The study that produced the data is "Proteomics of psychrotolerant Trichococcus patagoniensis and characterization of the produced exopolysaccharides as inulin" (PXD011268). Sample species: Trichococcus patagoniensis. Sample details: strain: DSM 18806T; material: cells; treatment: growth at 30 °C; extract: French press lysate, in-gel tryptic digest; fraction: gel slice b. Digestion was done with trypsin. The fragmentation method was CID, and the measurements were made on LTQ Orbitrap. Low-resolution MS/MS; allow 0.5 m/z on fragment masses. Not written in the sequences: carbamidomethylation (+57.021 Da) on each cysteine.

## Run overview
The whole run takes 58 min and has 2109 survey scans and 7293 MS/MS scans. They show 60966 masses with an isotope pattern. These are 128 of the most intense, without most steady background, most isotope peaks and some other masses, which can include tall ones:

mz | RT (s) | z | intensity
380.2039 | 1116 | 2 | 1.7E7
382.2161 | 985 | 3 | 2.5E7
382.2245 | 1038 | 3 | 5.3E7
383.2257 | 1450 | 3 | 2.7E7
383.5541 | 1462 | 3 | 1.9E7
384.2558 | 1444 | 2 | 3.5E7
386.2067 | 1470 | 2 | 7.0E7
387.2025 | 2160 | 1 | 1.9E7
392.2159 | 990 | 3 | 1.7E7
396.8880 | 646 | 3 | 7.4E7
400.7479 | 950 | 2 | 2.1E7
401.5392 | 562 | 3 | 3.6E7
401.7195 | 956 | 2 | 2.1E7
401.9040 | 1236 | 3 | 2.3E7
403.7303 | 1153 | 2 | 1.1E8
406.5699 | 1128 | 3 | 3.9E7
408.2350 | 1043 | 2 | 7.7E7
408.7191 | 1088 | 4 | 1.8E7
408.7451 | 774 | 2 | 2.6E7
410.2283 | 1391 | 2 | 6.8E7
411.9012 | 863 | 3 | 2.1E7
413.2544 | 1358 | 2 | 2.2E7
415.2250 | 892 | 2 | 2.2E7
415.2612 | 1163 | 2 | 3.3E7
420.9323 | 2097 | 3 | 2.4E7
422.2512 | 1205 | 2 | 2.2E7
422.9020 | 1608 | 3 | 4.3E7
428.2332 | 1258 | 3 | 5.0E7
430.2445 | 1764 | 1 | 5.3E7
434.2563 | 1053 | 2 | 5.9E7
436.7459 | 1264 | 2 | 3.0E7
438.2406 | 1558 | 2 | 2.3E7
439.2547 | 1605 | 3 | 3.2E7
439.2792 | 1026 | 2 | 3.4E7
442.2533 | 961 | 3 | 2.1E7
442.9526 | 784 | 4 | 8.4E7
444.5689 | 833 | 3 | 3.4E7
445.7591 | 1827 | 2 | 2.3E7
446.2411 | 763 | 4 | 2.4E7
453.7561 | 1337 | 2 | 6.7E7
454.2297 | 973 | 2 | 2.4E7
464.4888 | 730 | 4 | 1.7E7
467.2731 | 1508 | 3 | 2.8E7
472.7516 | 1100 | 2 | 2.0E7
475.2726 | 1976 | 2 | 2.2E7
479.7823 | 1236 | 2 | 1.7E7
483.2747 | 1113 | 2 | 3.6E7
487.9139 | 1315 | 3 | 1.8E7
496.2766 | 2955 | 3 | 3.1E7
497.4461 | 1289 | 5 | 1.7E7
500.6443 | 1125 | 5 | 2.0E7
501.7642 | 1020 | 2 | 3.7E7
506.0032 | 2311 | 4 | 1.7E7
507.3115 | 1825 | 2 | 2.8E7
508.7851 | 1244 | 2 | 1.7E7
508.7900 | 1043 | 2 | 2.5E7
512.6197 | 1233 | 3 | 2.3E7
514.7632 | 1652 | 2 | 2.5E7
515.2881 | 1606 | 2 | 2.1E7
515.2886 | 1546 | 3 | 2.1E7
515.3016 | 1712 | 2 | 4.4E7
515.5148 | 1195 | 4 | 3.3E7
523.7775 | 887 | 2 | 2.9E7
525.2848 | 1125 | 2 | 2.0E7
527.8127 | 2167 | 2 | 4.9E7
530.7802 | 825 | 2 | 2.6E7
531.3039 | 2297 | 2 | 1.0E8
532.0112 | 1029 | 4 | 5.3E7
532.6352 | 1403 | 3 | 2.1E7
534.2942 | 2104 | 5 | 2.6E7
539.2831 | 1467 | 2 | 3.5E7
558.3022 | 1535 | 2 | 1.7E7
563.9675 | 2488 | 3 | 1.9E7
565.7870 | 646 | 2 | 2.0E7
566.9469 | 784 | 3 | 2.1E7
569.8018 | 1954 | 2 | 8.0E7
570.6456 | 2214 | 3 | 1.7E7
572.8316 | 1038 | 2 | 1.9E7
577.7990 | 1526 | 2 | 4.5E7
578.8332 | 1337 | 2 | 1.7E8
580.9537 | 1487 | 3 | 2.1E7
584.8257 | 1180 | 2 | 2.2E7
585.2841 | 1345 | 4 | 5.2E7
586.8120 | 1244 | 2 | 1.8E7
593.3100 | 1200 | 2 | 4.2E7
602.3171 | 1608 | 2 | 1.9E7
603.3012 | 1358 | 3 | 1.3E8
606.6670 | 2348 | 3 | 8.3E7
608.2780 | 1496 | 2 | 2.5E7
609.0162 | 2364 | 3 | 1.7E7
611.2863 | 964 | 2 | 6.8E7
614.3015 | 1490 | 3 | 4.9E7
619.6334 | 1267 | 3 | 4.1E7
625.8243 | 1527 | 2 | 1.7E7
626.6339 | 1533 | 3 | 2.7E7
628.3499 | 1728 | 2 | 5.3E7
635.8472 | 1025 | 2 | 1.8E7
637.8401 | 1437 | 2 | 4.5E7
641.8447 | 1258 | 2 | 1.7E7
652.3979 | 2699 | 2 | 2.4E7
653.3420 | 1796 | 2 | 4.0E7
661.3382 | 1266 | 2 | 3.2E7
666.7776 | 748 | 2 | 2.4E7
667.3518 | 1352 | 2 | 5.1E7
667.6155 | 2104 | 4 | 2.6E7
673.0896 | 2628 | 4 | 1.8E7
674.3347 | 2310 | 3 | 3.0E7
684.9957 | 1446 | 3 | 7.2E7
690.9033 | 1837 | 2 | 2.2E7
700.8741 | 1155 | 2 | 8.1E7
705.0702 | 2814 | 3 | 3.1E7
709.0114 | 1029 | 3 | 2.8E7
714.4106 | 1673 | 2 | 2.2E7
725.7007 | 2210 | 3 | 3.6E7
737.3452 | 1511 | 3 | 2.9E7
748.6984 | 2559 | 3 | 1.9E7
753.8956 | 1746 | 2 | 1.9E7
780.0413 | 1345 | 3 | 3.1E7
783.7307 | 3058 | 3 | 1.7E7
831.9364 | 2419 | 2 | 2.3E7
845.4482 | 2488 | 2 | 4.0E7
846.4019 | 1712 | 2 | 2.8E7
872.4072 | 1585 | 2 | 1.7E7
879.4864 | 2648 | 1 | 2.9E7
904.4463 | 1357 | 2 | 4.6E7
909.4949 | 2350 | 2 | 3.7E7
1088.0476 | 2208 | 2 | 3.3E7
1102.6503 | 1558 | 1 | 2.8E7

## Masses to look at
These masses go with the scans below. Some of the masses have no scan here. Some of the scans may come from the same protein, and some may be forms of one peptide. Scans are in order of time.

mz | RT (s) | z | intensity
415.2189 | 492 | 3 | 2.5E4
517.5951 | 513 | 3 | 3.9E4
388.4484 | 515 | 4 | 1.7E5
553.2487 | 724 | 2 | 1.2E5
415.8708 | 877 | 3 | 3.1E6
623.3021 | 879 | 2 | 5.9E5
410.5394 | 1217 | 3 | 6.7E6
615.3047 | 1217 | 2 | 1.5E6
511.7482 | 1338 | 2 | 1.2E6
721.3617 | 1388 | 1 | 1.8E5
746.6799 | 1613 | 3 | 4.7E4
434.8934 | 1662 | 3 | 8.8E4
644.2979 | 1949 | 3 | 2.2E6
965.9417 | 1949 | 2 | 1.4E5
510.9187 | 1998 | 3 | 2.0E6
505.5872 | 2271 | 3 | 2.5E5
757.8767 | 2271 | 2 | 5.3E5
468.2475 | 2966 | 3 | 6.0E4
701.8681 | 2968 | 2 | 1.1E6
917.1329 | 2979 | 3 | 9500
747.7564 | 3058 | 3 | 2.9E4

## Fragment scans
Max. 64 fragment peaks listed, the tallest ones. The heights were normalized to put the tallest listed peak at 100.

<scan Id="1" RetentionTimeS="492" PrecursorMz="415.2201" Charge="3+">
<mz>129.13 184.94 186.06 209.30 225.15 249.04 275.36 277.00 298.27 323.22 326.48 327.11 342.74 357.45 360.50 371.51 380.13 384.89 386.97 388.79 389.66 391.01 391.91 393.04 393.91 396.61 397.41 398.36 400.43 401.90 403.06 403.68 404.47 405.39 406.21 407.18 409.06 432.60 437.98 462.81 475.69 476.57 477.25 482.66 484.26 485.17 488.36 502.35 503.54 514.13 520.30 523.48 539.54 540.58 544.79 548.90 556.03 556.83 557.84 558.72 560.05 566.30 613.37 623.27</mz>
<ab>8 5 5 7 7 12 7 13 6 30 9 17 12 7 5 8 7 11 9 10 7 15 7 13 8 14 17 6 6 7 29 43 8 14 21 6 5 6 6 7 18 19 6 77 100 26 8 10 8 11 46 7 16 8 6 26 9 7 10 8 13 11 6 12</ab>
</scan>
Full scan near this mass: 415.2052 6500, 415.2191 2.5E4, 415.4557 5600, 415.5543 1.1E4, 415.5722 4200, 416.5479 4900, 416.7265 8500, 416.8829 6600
Fragment ions: 560.05 = y6, 380.13 = y8 2+ +AK, 484.26 = y10 2+ +HA, 548.90 = y11 2+ +E, 277.00 = b2 +FE, 556.03 = b5 +HAA, 342.74 = b6 2+ +K, 186.06 = y2-H2O, 249.04 = a2
Possible peptides:
  FEHAAKGVEAGK - 0.99

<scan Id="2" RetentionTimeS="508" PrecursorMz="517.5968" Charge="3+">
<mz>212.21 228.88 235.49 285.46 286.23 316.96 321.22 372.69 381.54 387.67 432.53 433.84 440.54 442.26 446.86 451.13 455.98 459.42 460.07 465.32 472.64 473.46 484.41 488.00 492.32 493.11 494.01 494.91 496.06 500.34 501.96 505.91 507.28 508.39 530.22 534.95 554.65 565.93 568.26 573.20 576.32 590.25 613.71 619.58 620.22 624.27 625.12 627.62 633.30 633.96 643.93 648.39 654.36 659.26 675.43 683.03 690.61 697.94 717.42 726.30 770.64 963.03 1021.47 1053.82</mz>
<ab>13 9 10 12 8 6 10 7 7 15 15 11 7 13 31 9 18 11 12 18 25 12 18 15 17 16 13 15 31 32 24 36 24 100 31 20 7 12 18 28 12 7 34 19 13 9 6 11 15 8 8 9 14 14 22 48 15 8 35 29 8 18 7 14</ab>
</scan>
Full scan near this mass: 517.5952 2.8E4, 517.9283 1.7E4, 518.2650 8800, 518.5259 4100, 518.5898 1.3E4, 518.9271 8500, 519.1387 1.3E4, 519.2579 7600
Fragment ions: 459.42 = y4, 530.22 = y5 +A, 659.26 = y6 +E, 387.67 = y7 2+ +D, 496.06 = y9 2+ +ES, 633.30 = y11 2+ +KM(ox), 683.03 = y12 2+ +V, 726.30 = y13 2+ +S, 446.86 = b8 2+, 1021.47 = b9 +E, 590.25 = b11 2+ +AS, 654.36 = b12 2+ +K, 442.26 = y4-NH3, 717.42 = y13-H2O 2+
Possible peptides:
  VSVKM(ox)ESDEASKPK - 0.99

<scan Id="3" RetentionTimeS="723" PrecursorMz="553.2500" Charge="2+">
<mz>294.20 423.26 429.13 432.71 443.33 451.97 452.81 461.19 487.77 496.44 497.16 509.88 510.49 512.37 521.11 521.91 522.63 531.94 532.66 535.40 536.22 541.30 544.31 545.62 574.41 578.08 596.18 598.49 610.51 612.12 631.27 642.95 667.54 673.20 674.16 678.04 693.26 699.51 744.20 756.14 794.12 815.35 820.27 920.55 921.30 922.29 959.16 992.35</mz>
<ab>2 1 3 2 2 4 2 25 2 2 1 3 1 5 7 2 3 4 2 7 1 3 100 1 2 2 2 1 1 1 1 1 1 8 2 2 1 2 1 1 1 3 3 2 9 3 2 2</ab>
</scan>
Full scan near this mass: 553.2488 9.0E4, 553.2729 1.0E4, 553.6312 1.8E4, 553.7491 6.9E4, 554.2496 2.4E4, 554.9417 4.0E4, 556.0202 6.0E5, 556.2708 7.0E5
Fragment ions: 673.20 = y5, 820.27 = y6 +M(ox), 921.30 = y7 +T, 461.19 = y7 2+, 596.18 = b5, 544.31 = precursor-H2O 2+, 674.16 = y5 iso1, 922.29 = y7 iso1
Possible peptides:
  LATM(ox)YSEM(ox)K - 0.99

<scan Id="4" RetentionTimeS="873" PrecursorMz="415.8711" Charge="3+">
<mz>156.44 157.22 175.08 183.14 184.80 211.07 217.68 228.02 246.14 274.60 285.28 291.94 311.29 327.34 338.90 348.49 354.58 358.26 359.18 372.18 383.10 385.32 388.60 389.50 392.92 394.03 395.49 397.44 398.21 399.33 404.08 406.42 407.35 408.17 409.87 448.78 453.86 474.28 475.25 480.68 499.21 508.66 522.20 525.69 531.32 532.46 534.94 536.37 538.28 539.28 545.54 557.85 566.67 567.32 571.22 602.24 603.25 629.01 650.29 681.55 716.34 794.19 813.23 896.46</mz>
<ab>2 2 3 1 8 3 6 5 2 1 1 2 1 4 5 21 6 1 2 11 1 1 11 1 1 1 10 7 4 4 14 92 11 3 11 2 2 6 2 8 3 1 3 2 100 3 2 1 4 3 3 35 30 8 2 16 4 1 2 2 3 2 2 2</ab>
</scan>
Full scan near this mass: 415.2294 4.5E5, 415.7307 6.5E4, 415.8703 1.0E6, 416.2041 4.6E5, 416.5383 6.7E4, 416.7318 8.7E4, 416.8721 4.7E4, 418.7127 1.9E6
Fragment ions: 175.08 = y1 +R, 813.23 = y6, 480.68 = y7 2+ +M(ox), 531.32 = y8 2+ +T, 566.67 = y9 2+ +A, 557.85 = y9-H2O 2+, 409.87 = precursor-H2O 3+
Possible peptides:
  LATM(ox)YSEMKR - 0.99

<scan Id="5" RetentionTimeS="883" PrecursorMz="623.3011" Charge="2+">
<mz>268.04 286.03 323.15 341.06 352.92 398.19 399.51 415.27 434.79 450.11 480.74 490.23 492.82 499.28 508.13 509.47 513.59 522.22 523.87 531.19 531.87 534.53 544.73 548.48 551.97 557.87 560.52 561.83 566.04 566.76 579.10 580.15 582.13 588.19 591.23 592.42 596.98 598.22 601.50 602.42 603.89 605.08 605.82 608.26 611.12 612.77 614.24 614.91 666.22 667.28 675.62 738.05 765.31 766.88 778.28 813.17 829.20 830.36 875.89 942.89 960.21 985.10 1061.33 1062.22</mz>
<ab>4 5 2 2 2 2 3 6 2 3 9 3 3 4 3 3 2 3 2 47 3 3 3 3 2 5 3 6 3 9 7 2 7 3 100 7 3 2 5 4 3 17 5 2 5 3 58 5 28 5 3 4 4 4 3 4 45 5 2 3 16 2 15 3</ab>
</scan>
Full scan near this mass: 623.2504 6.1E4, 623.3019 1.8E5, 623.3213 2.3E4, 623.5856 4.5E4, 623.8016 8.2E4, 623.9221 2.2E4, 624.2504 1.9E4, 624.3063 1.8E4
Same neutral mass as scan 4, in a different charge state and at about the same time. A modification may sit on another residue here, which would move the fragments between the two sites. The peaks in common include scan 4's y7 2+, y8 2+ and y9 2+.
Fragment ions: 450.11 = y3 +M(ox)KR, 579.10 = y4 +E, 666.22 = y5 +S, 829.20 = y6 +Y, 960.21 = y7 +M, 480.74 = y7 2+, 1061.33 = y8 +T, 531.19 = y8 2+, 566.76 = y9 2+ +A, 268.04 = b3-H2O, 778.28 = b7-H2O, 614.24 = precursor-H2O 2+, 830.36 = y6 iso1, 1062.22 = y8 iso1
Possible peptides:
  LATMYSEM(ox)KR - 0.99

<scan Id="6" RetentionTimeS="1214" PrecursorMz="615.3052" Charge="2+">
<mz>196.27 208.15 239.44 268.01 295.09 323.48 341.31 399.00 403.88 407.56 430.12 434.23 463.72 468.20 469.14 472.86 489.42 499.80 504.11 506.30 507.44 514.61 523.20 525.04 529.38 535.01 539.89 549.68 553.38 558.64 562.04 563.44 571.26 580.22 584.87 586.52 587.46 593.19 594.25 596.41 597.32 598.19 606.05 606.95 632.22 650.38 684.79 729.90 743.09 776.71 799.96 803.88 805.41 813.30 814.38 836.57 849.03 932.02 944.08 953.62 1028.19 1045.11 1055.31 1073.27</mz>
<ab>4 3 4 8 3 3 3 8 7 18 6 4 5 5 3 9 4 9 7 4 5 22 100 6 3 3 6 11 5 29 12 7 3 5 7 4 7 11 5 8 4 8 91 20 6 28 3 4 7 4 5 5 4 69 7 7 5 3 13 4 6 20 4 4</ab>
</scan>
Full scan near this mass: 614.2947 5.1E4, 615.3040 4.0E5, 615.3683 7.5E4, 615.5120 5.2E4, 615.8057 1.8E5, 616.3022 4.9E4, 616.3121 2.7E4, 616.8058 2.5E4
Relative to scan 5, this peptide measures about 15.99 Da lighter. Moved by the same mass, divided by the ion's charge: scan 5's y3 to 434.23, y5 to 650.38, y6 to 813.30, y7 to 944.08, y7 2+ to 472.86.
Fragment ions: 434.23 = y3 +MKR, 650.38 = y5 +SE, 813.30 = y6 +Y, 407.56 = y6 2+, 944.08 = y7 +M, 472.86 = y7 2+, 1045.11 = y8 +T, 523.20 = y8 2+, 558.64 = y9 2+ +A, 580.22 = b5, 1055.31 = b9, 632.22 = y5-H2O, 549.68 = y9-H2O 2+, 268.01 = b3-H2O, 399.00 = b4-H2O, 562.04 = b5-H2O, 606.05 = precursor-H2O 2+, 814.38 = y6 iso1
Possible peptides:
  LATMYSEMKR - 0.99

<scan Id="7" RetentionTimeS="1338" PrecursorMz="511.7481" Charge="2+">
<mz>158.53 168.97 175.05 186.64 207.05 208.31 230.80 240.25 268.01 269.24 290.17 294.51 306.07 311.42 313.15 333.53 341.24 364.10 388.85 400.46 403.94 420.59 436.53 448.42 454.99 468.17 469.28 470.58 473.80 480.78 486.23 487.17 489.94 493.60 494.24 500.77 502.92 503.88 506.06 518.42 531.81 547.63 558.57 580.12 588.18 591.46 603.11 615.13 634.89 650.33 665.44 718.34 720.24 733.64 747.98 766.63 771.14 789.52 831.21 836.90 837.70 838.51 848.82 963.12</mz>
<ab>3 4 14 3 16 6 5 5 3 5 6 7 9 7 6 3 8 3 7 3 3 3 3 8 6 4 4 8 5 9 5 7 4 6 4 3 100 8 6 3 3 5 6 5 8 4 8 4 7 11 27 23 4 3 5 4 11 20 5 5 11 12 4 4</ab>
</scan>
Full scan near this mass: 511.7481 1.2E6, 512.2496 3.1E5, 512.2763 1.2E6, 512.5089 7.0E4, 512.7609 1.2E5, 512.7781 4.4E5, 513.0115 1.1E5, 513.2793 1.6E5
Fragment ions: 175.05 = y1 +R, 290.17 = y2 +D, 518.42 = y4 +DI, 665.44 = y5 +F, 837.70 = y7 +AT, 168.97 = b2-NH3, 240.25 = b3-NH3, 341.24 = b4-NH3, 502.92 = precursor-H2O 2+
Possible peptides:
  ANATFDIDR - 0.98

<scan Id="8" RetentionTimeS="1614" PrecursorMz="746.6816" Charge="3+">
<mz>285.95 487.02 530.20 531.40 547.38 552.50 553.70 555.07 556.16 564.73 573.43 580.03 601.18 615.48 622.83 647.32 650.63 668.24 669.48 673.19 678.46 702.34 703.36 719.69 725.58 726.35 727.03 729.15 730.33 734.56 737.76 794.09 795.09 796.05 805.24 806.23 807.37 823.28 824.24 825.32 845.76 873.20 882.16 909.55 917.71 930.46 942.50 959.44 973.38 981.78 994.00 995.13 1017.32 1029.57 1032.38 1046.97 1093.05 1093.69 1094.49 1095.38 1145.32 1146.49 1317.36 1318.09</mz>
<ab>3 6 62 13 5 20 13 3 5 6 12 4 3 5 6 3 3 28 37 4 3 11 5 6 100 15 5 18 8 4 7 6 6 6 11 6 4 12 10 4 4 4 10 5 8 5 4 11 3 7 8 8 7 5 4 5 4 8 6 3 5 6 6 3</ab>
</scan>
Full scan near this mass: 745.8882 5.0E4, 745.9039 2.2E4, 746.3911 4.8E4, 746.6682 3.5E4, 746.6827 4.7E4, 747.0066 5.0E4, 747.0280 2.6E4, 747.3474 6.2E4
Fragment ions: 959.44 = y7, 573.43 = y8 2+ +W, 622.83 = y9 2+ +V, 909.55 = y14 2+, 647.32 = b5, 547.38 = b9 2+, 725.58 = y5-H2O, 942.50 = y7-NH3
Possible peptides:
  YTRPEM(ox)AEVWSEYNRYK - 0.90

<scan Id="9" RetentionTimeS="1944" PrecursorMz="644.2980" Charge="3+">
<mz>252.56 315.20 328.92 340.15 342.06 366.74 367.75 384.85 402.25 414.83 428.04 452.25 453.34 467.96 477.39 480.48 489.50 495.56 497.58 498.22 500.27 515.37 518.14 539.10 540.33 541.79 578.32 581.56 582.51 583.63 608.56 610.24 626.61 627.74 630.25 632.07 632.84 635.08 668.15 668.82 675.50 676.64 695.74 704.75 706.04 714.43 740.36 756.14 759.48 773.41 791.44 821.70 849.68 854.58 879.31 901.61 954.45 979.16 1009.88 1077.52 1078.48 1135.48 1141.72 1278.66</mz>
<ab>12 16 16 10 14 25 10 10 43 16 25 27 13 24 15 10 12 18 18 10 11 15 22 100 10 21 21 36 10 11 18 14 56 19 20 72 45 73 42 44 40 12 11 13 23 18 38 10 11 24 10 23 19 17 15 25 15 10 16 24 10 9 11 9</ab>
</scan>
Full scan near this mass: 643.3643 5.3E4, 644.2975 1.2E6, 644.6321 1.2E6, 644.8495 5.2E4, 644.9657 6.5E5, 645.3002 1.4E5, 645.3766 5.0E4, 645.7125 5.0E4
Fragment ions: 452.25 = y3 +YNR, 581.56 = y4 +E, 668.15 = y5 +S, 854.58 = y6 +W, 477.39 = y7 2+ +V, 541.79 = y8 2+ +E, 756.14 = y12 2+, 518.14 = b4, 1077.52 = b9, 539.10 = b9 2+, 632.07 = b10 2+ +W, 675.50 = b11 2+ +S, 740.36 = b12 2+ +E, 879.31 = b14 2+ +YN, 500.27 = b4-H2O, 630.25 = b5-NH3, 582.51 = y4 iso1, 1078.48 = b9 iso1
Possible peptides:
  YTRPEMAEVWSEYNR - 0.99

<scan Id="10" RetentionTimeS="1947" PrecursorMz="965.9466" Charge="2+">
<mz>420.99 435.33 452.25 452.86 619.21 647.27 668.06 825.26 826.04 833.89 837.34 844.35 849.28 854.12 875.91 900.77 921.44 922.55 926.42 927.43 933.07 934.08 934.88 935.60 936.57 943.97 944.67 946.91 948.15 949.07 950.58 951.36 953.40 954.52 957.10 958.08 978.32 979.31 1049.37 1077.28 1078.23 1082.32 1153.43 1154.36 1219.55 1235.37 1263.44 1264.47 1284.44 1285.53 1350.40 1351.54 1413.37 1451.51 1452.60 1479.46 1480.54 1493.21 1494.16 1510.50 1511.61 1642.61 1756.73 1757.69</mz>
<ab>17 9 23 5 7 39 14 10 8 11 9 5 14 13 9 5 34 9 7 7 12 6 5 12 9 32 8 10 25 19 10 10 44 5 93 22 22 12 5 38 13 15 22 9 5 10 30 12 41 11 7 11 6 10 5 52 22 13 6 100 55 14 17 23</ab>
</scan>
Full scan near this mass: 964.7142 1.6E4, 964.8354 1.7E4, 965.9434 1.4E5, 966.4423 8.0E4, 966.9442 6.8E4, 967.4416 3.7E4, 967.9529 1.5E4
The same neutral mass as scan 9, in a different charge state and at about the same time. Shared peaks include that scan's b9, y3, y5 and y6.
Fragment ions: 452.25 = y3 +YNR, 668.06 = y5 +SE, 854.12 = y6 +W, 953.40 = y7 +V, 1082.32 = y8 +E, 1153.43 = y9 +A, 1284.44 = y10 +M, 1413.37 = y11 +E, 1510.50 = y12 +P, 833.89 = y13 2+ +R, 420.99 = b3 +YTR, 647.27 = b5 +PE, 849.28 = b7 +MA, 978.32 = b8 +E, 1077.28 = b9 +V, 1263.44 = b10 +W, 1350.40 = b11 +S, 1479.46 = b12 +E, 1642.61 = b13 +Y, 1756.73 = b14 +N, 837.34 = y6-NH3, 619.21 = a5, 1049.37 = a9, 1451.51 = a12, 957.10 = precursor-H2O 2+, 954.52 = y7 iso1, 979.31 = b8 iso1, 1078.23 = b9 iso1, 1154.36 = y9 iso1, 1264.47 = b10 iso1, 1285.53 = y10 iso1, 1480.54 = b12 iso1, 1511.61 = y12 iso1, 1757.69 = b14 iso1
Possible peptides:
  YTRPEMAEVWSEYNR - 0.99

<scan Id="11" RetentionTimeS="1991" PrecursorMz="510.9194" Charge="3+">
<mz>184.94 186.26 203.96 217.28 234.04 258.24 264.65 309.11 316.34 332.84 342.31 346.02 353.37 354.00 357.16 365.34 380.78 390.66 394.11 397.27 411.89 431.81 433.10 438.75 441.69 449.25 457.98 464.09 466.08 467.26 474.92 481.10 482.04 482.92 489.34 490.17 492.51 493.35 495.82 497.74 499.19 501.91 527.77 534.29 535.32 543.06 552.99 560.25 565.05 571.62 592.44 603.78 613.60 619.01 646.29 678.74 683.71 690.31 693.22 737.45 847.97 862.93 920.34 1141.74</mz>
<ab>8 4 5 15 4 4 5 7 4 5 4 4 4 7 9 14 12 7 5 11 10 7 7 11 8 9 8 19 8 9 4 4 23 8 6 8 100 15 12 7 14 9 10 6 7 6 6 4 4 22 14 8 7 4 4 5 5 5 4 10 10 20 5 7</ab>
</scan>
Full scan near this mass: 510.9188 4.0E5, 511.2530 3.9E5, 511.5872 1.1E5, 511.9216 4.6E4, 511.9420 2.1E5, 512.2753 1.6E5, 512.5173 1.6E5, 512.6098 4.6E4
Fragment ions: 492.51 = y8 2+, 543.06 = y9 2+ +T, 571.62 = b10 2+, 535.32 = y4-H2O, 234.04 = a2
Possible peptides:
  NM(ox)NATFGLIYSQR - 0.75

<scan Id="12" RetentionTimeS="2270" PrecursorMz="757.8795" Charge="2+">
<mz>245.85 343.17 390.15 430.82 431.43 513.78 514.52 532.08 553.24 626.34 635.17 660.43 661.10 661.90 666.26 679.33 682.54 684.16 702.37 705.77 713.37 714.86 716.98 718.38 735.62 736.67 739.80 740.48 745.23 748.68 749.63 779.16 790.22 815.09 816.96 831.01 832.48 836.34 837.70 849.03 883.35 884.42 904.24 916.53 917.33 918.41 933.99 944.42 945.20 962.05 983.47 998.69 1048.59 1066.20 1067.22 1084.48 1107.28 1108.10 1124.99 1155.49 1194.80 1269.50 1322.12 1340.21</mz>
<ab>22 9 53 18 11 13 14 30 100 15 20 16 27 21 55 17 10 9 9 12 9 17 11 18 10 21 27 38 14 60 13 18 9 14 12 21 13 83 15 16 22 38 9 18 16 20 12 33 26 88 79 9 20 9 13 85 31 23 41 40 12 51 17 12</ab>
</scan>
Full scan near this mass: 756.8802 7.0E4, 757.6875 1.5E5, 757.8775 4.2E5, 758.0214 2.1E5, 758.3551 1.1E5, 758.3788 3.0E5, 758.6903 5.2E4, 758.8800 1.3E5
Fragment ions: 390.15 = y3 +SQR, 553.24 = y4 +Y, 666.26 = y5 +I, 836.34 = y7 +GL, 983.47 = y8 +F, 1084.48 = y9 +T, 1155.49 = y10 +A, 1269.50 = y11 +N, 635.17 = y11 2+, 245.85 = b2 +NM, 532.08 = b5 +NAT, 679.33 = b6 +F, 661.10 = b6-H2O, 944.42 = b9-H2O, 748.68 = precursor-H2O 2+
Possible peptides:
  NMNATFGLIYSQR - 0.99

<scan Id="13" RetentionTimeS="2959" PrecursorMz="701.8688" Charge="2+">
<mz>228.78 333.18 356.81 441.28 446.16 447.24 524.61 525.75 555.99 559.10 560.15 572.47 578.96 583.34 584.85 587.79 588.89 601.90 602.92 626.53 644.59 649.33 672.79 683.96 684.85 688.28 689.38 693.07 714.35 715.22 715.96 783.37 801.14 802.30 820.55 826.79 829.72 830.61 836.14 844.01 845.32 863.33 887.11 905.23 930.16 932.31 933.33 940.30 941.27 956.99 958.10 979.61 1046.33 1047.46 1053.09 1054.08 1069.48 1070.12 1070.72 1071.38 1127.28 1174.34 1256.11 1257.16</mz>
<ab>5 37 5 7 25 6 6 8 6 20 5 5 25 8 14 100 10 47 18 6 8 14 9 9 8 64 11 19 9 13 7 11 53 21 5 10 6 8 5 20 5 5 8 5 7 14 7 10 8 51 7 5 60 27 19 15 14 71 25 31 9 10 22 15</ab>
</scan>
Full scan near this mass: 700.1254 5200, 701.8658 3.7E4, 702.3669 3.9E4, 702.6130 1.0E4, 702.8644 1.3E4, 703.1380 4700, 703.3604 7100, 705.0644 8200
Fragment ions: 333.18 = y3 +GEK, 446.16 = y4 +I, 559.10 = y5 +I, 688.28 = y6 +E, 801.14 = y7 +L, 932.31 = y8 +M, 1046.33 = y9 +N, 1174.34 = y10 +Q, 587.79 = y10 2+, 228.78 = b2 +DL, 356.81 = b3 +Q, 601.90 = b5 +NM, 715.22 = b6 +L, 844.01 = b7 +E, 956.99 = b8 +I, 1070.12 = b9 +I, 1127.28 = b10 +G, 584.85 = b5-NH3, 940.30 = b8-NH3, 447.24 = y4 iso1, 560.15 = y5 iso1, 602.92 = b5 iso1, 689.38 = y6 iso1, 802.30 = y7 iso1, 933.33 = y8 iso1, 941.27 = b8-NH3 iso1, 958.10 = b8 iso1, 1047.46 = y9 iso1
Possible peptides:
  DLQNMLEIIGEK - 0.99

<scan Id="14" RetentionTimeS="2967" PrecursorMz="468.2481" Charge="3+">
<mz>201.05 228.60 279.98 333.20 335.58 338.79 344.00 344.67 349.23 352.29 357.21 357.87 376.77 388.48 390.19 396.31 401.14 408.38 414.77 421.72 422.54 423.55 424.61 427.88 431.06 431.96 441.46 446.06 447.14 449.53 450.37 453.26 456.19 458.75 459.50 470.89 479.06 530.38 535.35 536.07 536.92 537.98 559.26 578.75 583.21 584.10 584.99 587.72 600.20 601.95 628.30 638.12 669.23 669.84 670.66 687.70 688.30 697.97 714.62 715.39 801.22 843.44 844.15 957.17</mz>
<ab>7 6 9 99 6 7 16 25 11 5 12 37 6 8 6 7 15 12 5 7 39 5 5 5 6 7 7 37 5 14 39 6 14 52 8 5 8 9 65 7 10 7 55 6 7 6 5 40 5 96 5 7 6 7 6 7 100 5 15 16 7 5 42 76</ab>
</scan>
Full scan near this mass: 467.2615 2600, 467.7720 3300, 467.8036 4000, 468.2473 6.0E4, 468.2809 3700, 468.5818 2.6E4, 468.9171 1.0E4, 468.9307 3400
Same neutral mass as scan 13, at another charge and at about the same time. The peaks in common include that scan's b6, b7, b8, y3, y4, y5, y6 and y10 2+.
Fragment ions: 333.20 = y3 +GEK, 446.06 = y4 +I, 559.26 = y5 +I, 279.98 = y5 2+, 688.30 = y6 +E, 344.67 = y6 2+, 401.14 = y7 2+ +L, 587.72 = y10 2+ +QNM, 357.21 = b3 +DLQ, 601.95 = b5 +NM, 715.39 = b6 +L, 357.87 = b6 2+, 844.15 = b7 +E, 422.54 = b7 2+, 957.17 = b8 +I, 479.06 = b8 2+, 349.23 = b6-H2O 2+, 201.05 = a2, 447.14 = y4 iso1
Possible peptides:
  DLQNMLEIIGEK - 0.99

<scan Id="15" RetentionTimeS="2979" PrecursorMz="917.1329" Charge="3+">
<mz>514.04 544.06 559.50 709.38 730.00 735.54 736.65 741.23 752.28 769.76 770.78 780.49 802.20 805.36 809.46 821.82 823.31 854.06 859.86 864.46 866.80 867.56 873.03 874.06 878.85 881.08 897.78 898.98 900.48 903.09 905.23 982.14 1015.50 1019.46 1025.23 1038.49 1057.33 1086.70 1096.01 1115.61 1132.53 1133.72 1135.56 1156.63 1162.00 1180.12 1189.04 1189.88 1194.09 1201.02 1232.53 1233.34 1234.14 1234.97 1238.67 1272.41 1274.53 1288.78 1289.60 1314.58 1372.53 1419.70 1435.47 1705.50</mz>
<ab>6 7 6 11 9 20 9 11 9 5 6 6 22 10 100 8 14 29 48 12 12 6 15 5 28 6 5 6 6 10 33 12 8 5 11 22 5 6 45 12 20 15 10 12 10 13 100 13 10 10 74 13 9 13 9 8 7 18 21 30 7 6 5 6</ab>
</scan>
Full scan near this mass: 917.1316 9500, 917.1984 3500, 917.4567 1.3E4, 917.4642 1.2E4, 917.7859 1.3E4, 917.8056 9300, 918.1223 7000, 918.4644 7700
Fragment ions: 805.36 = y7, 1314.58 = y12, 809.46 = y14 2+ +FR, 866.80 = y15 2+ +D, 1038.49 = y18 2+ +NQT, 1096.01 = y19 2+ +D, 1189.04 = y20 2+ +W, 1232.53 = y21 2+ +S, 1289.60 = y22 2+ +L, 859.86 = y22 3+, 559.50 = b5, 1132.53 = b10, 1435.47 = b12 +FR, 823.31 = b14 2+ +PL, 873.03 = b15 2+ +V, 1201.02 = b21 2+, 1180.12 = y20-H2O 2+, 1115.61 = b10-NH3, 709.38 = b12-H2O 2+, 1135.56 = b20-H2O 2+, 1133.72 = b10 iso1
Possible peptides:
  TALSWDNQTDFRPLVEADEVIMAK - 0.90

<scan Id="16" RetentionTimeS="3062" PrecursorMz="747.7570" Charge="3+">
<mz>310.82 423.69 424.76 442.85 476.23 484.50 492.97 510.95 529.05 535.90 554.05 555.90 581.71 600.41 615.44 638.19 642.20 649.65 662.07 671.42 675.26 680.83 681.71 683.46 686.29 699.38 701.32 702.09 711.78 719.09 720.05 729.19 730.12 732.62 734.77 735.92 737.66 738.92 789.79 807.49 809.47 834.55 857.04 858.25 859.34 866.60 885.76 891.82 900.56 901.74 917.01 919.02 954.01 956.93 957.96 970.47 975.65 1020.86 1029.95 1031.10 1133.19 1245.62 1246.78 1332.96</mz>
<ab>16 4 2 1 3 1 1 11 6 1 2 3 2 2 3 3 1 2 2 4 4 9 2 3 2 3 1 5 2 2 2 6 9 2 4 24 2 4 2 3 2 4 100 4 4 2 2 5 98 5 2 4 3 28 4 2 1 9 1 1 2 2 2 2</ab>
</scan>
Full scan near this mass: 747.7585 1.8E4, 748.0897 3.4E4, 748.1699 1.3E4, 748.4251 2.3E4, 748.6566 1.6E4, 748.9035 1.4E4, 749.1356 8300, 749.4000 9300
Fragment ions: 857.04 = y14 2+, 900.56 = y15 2+ +S, 956.93 = y16 2+ +L, 1020.86 = y17 2+ +Q, 735.92 = y12-NH3 2+
Possible peptides:
  EAQLSPEQILEFEKVVILR - 0.90

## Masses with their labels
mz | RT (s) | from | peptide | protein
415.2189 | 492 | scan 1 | FEHAAKGVEAGK | Adenylosuccinate lyase (A0A2T5IIG7)
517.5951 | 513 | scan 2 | VSVKM(ox)ESDEASKPK | dbpA
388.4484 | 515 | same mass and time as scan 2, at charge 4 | VSVKM(ox)ESDEASKPK | dbpA
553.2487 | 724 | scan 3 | LATM(ox)YSEM(ox)K | Adenylosuccinate lyase (A0A2T5IIG7)
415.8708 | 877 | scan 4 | LATM(ox)YSEMKR | Adenylosuccinate lyase (A0A2T5IIG7)
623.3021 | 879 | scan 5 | LATMYSEM(ox)KR | Adenylosuccinate lyase (A0A2T5IIG7)
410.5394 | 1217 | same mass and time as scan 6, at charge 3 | LATMYSEMKR | Adenylosuccinate lyase (A0A2T5IIG7)
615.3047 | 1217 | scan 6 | LATMYSEMKR | Adenylosuccinate lyase (A0A2T5IIG7)
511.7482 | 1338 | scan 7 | ANATFDIDR | Adenylosuccinate lyase (A0A2T5IIG7)
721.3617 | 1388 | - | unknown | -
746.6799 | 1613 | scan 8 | YTRPEM(ox)AEVWSEYNRYK | Adenylosuccinate lyase (A0A2T5IIG7)
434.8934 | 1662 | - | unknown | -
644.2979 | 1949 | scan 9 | YTRPEMAEVWSEYNR | Adenylosuccinate lyase (A0A2T5IIG7)
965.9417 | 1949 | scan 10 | YTRPEMAEVWSEYNR | Adenylosuccinate lyase (A0A2T5IIG7)
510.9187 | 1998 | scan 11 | NM(ox)NATFGLIYSQR (uncertain) | Adenylosuccinate lyase (A0A2T5IIG7), if the peptide is right
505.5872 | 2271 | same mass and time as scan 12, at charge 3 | NMNATFGLIYSQR | Adenylosuccinate lyase (A0A2T5IIG7)
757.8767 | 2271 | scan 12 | NMNATFGLIYSQR | Adenylosuccinate lyase (A0A2T5IIG7)
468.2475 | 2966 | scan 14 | DLQNMLEIIGEK | Adenylosuccinate lyase (A0A2T5IIG7)
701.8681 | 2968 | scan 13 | DLQNMLEIIGEK | Adenylosuccinate lyase (A0A2T5IIG7)
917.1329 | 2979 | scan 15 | TALSWDNQTDFRPLVEADEVIMAK | Adenylosuccinate lyase (A0A2T5IIG7)
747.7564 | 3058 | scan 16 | EAQLSPEQILEFEKVVILR | secA

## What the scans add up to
- Scans 1, 3, 4, 5, 6, 7, 8, 9, 10, 12, 13, 14 and 15: 9 peptides of Adenylosuccinate lyase (C8U37_11340, A0A2T5IIG7). These scans cover residues 5-21, 50-58, 116-127, 154-163, 168-179, 344-356 and 379-402 of its 432 residues. Scan 11 may belong here too.